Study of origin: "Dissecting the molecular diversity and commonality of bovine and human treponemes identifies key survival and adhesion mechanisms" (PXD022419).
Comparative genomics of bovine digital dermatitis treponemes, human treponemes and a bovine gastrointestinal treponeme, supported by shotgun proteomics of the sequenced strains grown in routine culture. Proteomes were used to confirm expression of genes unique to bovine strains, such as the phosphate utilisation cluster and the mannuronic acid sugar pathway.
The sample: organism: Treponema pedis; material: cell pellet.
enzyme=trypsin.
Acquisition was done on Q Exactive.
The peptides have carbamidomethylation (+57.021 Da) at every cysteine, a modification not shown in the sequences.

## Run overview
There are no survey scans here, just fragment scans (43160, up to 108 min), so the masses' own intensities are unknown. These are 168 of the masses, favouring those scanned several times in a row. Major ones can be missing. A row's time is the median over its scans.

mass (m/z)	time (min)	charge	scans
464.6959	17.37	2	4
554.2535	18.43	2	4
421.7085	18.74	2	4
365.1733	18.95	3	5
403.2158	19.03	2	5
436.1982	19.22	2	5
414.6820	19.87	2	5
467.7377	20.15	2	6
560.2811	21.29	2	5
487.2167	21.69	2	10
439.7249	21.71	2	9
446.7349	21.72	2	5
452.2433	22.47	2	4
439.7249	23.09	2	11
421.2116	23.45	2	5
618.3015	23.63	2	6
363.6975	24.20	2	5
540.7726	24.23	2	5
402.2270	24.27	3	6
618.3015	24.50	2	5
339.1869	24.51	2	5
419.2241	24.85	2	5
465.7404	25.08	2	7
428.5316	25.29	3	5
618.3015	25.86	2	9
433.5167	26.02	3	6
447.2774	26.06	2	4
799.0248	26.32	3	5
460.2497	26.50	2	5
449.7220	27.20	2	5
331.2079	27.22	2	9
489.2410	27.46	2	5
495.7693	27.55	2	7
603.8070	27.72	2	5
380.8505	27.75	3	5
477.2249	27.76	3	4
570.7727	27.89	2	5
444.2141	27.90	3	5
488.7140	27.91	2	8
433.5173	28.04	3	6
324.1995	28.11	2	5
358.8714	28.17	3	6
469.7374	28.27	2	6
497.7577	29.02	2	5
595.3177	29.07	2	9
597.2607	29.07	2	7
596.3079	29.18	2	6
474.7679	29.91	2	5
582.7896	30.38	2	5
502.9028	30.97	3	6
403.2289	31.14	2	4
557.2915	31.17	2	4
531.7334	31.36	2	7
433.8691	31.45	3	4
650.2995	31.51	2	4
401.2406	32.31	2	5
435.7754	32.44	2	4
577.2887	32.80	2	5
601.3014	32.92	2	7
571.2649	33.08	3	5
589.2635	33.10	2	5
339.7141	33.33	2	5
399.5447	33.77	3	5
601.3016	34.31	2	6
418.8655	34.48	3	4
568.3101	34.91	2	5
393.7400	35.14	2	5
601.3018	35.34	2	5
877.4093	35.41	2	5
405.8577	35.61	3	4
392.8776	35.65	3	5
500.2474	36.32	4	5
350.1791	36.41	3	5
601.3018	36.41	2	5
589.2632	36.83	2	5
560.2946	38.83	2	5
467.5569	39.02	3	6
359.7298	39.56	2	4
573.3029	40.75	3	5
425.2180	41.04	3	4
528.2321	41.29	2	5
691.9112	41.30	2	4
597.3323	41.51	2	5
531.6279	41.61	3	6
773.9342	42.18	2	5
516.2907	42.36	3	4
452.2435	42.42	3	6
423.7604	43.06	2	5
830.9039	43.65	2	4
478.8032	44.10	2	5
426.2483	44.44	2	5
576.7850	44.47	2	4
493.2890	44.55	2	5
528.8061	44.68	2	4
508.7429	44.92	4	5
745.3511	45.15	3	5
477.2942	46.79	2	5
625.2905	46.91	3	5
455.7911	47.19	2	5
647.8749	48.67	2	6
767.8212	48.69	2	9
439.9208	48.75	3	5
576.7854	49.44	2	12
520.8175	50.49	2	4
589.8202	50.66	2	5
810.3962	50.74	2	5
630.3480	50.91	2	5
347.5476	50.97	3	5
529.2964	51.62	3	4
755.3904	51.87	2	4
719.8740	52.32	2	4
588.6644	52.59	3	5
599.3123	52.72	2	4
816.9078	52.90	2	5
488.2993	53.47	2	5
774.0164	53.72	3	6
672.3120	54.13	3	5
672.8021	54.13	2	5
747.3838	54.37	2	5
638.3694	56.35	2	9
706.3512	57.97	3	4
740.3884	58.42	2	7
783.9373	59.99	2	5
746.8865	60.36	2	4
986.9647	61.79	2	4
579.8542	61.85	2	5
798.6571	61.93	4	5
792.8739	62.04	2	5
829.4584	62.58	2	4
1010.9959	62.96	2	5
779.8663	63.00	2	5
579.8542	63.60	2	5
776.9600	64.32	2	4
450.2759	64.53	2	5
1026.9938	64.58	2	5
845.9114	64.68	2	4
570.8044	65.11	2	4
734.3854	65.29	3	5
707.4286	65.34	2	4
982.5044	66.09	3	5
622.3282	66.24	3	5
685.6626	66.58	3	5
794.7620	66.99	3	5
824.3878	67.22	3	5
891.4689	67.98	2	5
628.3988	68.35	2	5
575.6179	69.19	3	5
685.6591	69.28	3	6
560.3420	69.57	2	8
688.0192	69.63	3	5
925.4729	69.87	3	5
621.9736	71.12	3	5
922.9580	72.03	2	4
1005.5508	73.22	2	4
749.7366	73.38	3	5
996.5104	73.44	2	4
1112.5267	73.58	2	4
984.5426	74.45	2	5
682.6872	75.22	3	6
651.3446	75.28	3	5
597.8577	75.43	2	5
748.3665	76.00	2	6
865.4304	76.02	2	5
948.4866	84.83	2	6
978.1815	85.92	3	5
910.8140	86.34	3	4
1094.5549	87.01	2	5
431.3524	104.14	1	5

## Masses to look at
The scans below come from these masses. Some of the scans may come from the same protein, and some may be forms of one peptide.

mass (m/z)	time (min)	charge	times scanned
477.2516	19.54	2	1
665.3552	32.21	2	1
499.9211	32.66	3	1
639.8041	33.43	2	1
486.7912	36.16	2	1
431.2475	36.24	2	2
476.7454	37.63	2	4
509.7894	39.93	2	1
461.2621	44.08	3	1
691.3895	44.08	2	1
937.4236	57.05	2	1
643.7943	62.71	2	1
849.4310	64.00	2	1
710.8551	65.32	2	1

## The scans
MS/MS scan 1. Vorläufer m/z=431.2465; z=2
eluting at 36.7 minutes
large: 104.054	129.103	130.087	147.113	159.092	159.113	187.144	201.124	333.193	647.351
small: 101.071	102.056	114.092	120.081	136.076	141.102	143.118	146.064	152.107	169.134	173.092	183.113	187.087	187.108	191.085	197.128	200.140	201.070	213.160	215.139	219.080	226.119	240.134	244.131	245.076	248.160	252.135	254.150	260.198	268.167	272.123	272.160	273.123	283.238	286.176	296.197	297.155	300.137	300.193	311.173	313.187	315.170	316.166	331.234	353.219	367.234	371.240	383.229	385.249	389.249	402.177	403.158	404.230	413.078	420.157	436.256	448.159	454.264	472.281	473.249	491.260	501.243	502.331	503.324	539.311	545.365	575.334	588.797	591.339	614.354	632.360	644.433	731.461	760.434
Interpreted peaks:
* 129.103 = y1-H2O
* 130.087 = y1-NH3
* 147.113 = y1
* 159.092 = immonium W
* 159.113 = int VS-CO
* 187.108 = int VS
* 187.144 = a2
* 197.128 = b2-H2O
* 215.139 = b2
* 226.119 = int GVS-H2O
* 244.131 = int GVS
* 254.150 = b3-H2O
* 272.160 = b3
* 316.166 = y2-NH3
* 333.193 = y2
* 353.219 = b4-H2O
* 404.230 = y3
* 473.249 = y4-H2O
* 491.260 = y4
* 647.351 = y6
* 760.434 = y7
Candidate sequences:
1) TLGVSAWK (confidence 0.99)

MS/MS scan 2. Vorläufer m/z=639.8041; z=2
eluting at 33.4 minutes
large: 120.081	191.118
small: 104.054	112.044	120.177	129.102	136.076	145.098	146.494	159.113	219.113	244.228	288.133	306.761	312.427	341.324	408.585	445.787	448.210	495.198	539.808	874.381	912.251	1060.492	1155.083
Interpreted peaks: -
Candidate sequences: unknown

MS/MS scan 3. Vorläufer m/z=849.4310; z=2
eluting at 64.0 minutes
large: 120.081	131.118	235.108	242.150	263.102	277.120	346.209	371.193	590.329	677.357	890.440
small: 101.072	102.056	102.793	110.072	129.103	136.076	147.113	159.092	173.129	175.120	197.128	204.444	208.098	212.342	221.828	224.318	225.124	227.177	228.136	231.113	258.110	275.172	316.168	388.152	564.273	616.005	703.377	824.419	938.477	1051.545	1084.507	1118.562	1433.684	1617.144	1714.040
Interpreted peaks:
* 101.072 = immonium Q
* 102.056 = immonium E
* 120.081 = immonium F
* 129.103 = y1-H2O
* 147.113 = y1
* 225.124 = b2-NH3
* 228.136 = int LN
* 235.108 = int FS
* 242.150 = b2
* 258.110 = int QE
* 275.172 = y3
* 277.120 = int EF
* 316.168 = int PFA
* 346.209 = y4
* 371.193 = b3
* 590.329 = y6
* 677.357 = y7
* 824.419 = y8
* 938.477 = y9
* 1051.545 = y10
Candidate sequences:
1) LQEFELNFSPFAGAK (confidence 0.99)

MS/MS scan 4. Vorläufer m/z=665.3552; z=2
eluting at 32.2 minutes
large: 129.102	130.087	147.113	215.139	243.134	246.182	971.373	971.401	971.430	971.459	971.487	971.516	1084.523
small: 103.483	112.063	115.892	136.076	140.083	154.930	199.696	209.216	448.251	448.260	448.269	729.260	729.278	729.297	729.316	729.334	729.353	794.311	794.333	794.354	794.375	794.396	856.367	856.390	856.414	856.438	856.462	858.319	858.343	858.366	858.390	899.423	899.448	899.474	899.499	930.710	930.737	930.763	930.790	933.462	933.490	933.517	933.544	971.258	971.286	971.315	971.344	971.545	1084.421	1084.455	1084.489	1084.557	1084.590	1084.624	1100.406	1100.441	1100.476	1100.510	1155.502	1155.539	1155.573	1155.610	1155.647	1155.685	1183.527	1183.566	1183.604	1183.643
Interpreted peaks:
* 129.102 = y1-H2O
* 130.087 = y1-NH3
* 147.113 = y1
* 215.139 = a2
* 243.134 = b2
* 246.182 = y2
* 856.414 = b7
* 971.430 = b8
* 1084.523 = b9
* 1183.604 = b10
Candidate sequences:
1) IELDRNDDIVK (confidence 0.90)

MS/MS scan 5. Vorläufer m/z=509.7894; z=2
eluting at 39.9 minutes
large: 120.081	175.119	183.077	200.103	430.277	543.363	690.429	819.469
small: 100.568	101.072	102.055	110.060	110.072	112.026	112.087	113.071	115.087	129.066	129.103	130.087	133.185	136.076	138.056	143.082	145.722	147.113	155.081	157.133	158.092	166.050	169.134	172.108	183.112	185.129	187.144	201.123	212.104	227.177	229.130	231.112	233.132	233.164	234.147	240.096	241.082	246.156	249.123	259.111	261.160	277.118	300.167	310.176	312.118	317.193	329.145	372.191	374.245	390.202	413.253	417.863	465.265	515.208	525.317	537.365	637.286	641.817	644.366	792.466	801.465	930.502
Interpreted peaks:
* 101.072 = immonium Q
* 102.055 = immonium E
* 112.087 = immonium R-NH3
* 115.087 = int AA-CO
* 120.081 = immonium F
* 143.082 = int AA
* 157.133 = int LA-CO
* 158.092 = y1-NH3
* 172.108 = a2
* 175.119 = y1
* 183.077 = b2-NH3
* 185.129 = int LA
* 200.103 = b2
* 227.177 = int IL
* 229.130 = y2-NH3
* 233.164 = int FI-CO
* 246.156 = y2
* 249.123 = int EF-CO
* 261.160 = int FI
* 277.118 = int EF
* 300.167 = y3-NH3
* 312.118 = b3-NH3
* 317.193 = y3
* 329.145 = b3
* 372.191 = int EFI-H2O
* 374.245 = int FIL
* 390.202 = int EFI
* 413.253 = y4-NH3
* 430.277 = y4
* 465.265 = y8-H2O^2
* 543.363 = y5
* 690.429 = y6
* 801.465 = y7-H2O
* 819.469 = y7
* 930.502 = y8-NH3
Candidate sequences:
1) AQEFILAAR (confidence 0.99)

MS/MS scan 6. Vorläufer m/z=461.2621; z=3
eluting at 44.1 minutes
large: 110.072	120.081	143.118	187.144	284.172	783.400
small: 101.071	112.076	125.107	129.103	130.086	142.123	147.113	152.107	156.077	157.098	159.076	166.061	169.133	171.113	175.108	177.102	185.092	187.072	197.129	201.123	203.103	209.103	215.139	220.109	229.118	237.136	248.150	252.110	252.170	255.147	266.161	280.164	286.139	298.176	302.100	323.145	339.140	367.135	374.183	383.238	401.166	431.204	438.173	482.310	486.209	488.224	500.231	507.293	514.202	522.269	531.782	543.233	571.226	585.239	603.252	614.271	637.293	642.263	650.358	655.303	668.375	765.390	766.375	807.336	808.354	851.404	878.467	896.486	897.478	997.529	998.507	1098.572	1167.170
Interpreted peaks:
* 110.072 = immonium H
* 129.103 = y1-H2O
* 130.086 = y1-NH3
* 143.118 = a2
* 147.113 = y1
* 159.076 = int GE-CO
* 171.113 = b2
* 175.108 = int TT-CO
* 185.092 = int TT-H2O
* 187.072 = int GE
* 187.144 = int LT-CO
* 197.129 = int LT-H2O
* 201.123 = int ID-CO
* 203.103 = int TT
* 215.139 = int LT
* 229.118 = int ID
* 237.136 = int VH
* 266.161 = y2-H2O
* 284.172 = y2
* 286.139 = int IDG
* 302.100 = int DGE
* 383.238 = y3
* 401.166 = int DGEV
* 482.310 = y4
* 650.358 = y6-H2O
* 668.375 = y6
* 765.390 = y7-H2O
* 766.375 = y7-NH3
* 783.400 = y7
* 878.467 = y8-H2O
* 896.486 = y8
* 997.529 = y9
* 1098.572 = y10
Candidate sequences:
1) GILTTIDGEVVHK (confidence 0.99)

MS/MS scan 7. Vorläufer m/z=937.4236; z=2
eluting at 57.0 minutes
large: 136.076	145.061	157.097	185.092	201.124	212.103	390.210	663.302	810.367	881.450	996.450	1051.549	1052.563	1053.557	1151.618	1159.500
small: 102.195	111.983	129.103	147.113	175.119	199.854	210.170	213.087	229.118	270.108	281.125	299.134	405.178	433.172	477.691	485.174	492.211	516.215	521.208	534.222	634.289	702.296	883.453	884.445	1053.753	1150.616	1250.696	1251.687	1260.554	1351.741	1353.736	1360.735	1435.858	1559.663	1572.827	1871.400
Interpreted peaks:
* 136.076 = immonium Y
* 175.119 = y1
* 201.124 = a2
* 229.118 = b2
* 281.125 = int SPN-H2O
* 299.134 = int SPN
* 390.210 = y4
* 663.302 = y7
* 810.367 = y8
* 996.450 = y9
* 1159.500 = y10
* 1260.554 = y11
Candidate sequences:
1) DISPNSTYWFGTDSAGR (confidence 0.99)

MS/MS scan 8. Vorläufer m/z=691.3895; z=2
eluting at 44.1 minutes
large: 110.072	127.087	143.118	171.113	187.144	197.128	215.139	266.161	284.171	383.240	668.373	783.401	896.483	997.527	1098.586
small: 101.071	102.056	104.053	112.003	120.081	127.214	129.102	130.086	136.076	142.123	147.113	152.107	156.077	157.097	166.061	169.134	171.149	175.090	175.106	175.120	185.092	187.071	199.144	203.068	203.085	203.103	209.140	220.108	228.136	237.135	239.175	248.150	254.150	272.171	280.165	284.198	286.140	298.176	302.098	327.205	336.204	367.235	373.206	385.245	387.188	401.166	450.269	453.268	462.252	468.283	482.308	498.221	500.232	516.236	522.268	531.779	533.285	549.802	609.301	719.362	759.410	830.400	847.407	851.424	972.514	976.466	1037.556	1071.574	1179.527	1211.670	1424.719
The same neutral mass as scan 6, in a different charge state and at about the same time. Recurring here: scan 6's y1, y2, y3, y4, y6, y7, y8 and y9.
Interpreted peaks:
* 102.056 = immonium E
* 110.072 = immonium H
* 129.102 = y1-H2O
* 130.086 = y1-NH3
* 143.118 = a2
* 147.113 = y1
* 171.113 = b2
* 171.149 = int VV-CO
* 175.106 = int TT-CO
* 185.092 = int TT-H2O
* 187.071 = int GE
* 187.144 = int LT-CO
* 197.128 = int LT-H2O
* 199.144 = int VV
* 203.103 = int TT
* 209.140 = int VH-CO
* 215.139 = int LT
* 237.135 = int VH
* 266.161 = y2-H2O
* 284.171 = y2
* 284.198 = b3
* 286.140 = int IDG
* 302.098 = int DGE
* 336.204 = int VVH
* 367.235 = b4-H2O
* 383.240 = y3
* 385.245 = b4
* 387.188 = int TIDG
* 401.166 = int DGEV
* 468.283 = b5-H2O
* 482.308 = y4
* 668.373 = y6
* 783.401 = y7
* 896.483 = y8
* 997.527 = y9
* 1211.670 = y11
Candidate sequences:
1) GILTTIDGEVVHK (confidence 0.99)

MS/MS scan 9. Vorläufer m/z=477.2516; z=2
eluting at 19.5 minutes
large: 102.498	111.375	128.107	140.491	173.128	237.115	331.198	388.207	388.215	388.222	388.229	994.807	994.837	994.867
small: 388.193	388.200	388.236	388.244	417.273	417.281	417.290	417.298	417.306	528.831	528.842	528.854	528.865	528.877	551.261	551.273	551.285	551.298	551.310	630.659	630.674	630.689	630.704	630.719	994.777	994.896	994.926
Interpreted peaks:
* 173.128 = a2
* 331.198 = y3
* 388.222 = y4
* 551.285 = y5
Candidate sequences:
1) VTTTYGPSK (confidence 0.90)

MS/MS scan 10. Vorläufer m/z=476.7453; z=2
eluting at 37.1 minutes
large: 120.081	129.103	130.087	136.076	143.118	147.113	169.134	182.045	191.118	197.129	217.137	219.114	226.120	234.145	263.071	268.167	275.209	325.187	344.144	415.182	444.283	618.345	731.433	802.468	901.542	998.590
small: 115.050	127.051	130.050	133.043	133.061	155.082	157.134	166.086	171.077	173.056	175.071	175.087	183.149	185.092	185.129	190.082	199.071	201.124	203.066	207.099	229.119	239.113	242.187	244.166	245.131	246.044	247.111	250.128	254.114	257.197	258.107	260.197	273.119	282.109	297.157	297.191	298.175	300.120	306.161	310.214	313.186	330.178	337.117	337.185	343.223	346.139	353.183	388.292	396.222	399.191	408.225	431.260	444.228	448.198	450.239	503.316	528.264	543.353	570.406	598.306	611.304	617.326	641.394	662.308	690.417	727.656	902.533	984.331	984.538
Interpreted peaks:
* 120.081 = immonium F
* 129.103 = y1-H2O
* 130.087 = y1-NH3
* 147.113 = y1
* 199.071 = b2-CH4SO
* 234.145 = y2
* 263.071 = b2
* 346.139 = b3-CH4SO
* 444.283 = y4
* 543.353 = y5
* 690.417 = y6
Candidate sequences:
1) DM[+15.9949]FVPISK (confidence 0.99)

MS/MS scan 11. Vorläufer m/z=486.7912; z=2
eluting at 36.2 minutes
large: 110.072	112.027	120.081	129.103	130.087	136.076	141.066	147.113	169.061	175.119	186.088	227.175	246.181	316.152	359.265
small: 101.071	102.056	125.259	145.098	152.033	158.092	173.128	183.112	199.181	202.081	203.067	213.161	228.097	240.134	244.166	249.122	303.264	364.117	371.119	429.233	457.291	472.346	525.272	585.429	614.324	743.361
Interpreted peaks:
* 129.103 = y1-H2O
* 130.087 = y1-NH3
* 147.113 = y1
* 158.092 = a2
* 169.061 = b2-NH3
* 186.088 = b2
* 246.181 = y2
* 316.152 = int SDL
* 359.265 = y3
* 371.119 = b4-NH3
* 429.233 = int SDLI
* 472.346 = y4
* 585.429 = y5
Candidate sequences:
1) ANSDLIIVK (confidence 0.99)

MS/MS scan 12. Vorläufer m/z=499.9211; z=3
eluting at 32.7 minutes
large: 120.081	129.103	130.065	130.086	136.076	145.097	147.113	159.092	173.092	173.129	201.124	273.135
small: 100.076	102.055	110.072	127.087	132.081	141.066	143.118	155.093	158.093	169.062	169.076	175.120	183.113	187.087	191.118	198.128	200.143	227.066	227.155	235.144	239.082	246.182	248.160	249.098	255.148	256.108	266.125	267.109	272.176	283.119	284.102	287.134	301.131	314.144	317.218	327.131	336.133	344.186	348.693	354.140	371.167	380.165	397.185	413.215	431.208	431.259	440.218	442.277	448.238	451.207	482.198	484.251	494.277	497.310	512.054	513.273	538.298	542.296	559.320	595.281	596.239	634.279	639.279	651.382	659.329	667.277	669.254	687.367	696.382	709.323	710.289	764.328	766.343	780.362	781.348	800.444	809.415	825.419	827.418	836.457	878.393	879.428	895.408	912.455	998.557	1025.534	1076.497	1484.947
Interpreted peaks:
* 102.055 = immonium E
* 110.072 = immonium H
* 129.103 = y1-H2O
* 130.086 = y1-NH3
* 145.097 = a2
* 147.113 = y1
* 159.092 = immonium W
* 173.092 = b2
* 246.182 = y2
* 287.134 = b3
* 314.144 = int QNA
* 317.218 = y3
* 336.133 = int SEH-H2O
* 348.693 = y6^2
* 354.140 = int SEH
* 380.165 = int HQN
* 413.215 = y7^2
* 431.259 = y4
* 451.207 = int HQNA
* 482.198 = int SEHQ
* 513.273 = y9^2
* 542.296 = y5-NH3
* 559.320 = y5
* 696.382 = y6
* 825.419 = y7
* 912.455 = y8
* 1025.534 = y9
Candidate sequences:
1) TANWLSEHQNAVK (confidence 0.99)

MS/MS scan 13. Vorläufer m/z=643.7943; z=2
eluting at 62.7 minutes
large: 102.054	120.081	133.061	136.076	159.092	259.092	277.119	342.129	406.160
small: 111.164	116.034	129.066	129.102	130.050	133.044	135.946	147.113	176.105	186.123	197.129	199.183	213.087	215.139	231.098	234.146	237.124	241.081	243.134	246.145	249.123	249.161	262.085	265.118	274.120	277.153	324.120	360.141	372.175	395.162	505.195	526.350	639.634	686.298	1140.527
Interpreted peaks:
* 102.054 = a1
* 116.034 = y1-NH3
* 120.081 = immonium F
* 133.061 = y1
* 136.076 = immonium Y
* 215.139 = int EI-CO
* 231.098 = a2
* 237.124 = int TY-CO
* 241.081 = b2-H2O
* 243.134 = int EI
* 246.145 = y2
* 249.123 = int FE-CO
* 249.161 = int YI-CO
* 259.092 = b2
* 265.118 = int TY
* 277.119 = int FE
* 277.153 = int YI
* 342.129 = b3-H2O
* 360.141 = b3
* 372.175 = int EEI
* 406.160 = int FEE
* 505.195 = b4-H2O
* 1140.527 = y9-NH3
Candidate sequences:
1) EETYIFEEIN (confidence 0.60)

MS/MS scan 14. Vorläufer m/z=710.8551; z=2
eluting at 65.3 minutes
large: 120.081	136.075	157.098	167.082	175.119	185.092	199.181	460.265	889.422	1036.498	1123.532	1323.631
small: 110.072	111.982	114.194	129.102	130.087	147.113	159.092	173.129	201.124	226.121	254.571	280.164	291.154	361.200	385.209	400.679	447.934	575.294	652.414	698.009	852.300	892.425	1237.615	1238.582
Interpreted peaks:
* 120.081 = immonium F
* 157.098 = a2
* 159.092 = immonium W
* 167.082 = b2-H2O
* 173.129 = int SI-CO
* 175.119 = y1
* 185.092 = b2
* 201.124 = int SI
* 280.164 = b3-H2O
* 361.200 = y2
* 385.209 = b4
* 460.265 = y3
* 575.294 = y4
* 889.422 = y6
* 1036.498 = y7
* 1123.532 = y8
* 1323.631 = y10
Candidate sequences:
1) PSISFWQDVWR (confidence 0.99)

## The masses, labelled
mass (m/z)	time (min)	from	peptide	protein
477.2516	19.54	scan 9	VTTTYGPSK	Uncharacterized protein (S5ZMA8)
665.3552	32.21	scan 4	IELDRNDDIVK	proton-translocating NAD(P)(+) transhydrogenase (S5ZNP3)
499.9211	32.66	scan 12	TANWLSEHQNAVK	Uncharacterized protein (S5ZMA8)
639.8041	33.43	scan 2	unlabelled	-
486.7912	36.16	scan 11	ANSDLIIVK	Lipoprotein (S5ZUU4)
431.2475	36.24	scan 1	TLGVSAWK	Peptide ABC transporter permease (S6A8X0)
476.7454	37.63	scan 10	DM[+15.9949]FVPISK	Peptide ABC transporter permease (S6A8X0)
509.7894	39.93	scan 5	AQEFILAAR	Peptide ABC transporter permease (S6A8X0)
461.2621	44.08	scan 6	GILTTIDGEVVHK	proton-translocating NAD(P)(+) transhydrogenase (S5ZNP3)
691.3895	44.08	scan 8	GILTTIDGEVVHK	proton-translocating NAD(P)(+) transhydrogenase (S5ZNP3)
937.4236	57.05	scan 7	DISPNSTYWFGTDSAGR	Peptide ABC transporter permease (S6A8X0)
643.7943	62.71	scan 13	EETYIFEEIN (uncertain)	Uncharacterized protein (S5ZMA8), if the peptide is right
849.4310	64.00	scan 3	LQEFELNFSPFAGAK	Lipoprotein (S5ZUU4)
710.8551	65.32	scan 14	PSISFWQDVWR	Peptide ABC transporter permease (S6A8X0)

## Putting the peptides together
- Scans 1, 5, 7, 10 and 14: 5 peptides of Peptide ABC transporter permease (TPE_2090, S6A8X0, Treponema pedis). These scans cover residues 6-13, 24-34, 76-92 and 194-210 of its 305 residues.
- Scans 3 and 11: 2 peptides of Lipoprotein (TPE_1480, S5ZUU4, Treponema pedis). These scans cover residues 81-89 and 124-138 of its 146 residues.
- Scans 4, 6 and 8: 2 peptides of proton-translocating NAD(P)(+) transhydrogenase (TPE_1738, S5ZNP3, Treponema pedis). These scans cover residues 345-368 of its 376 residues.
- Scans 9 and 12: 2 peptides of Uncharacterized protein (TPE_1237, S5ZMA8, Treponema pedis). These scans cover residues 40-52 and 115-123 of its 151 residues. Scan 13 may belong here too.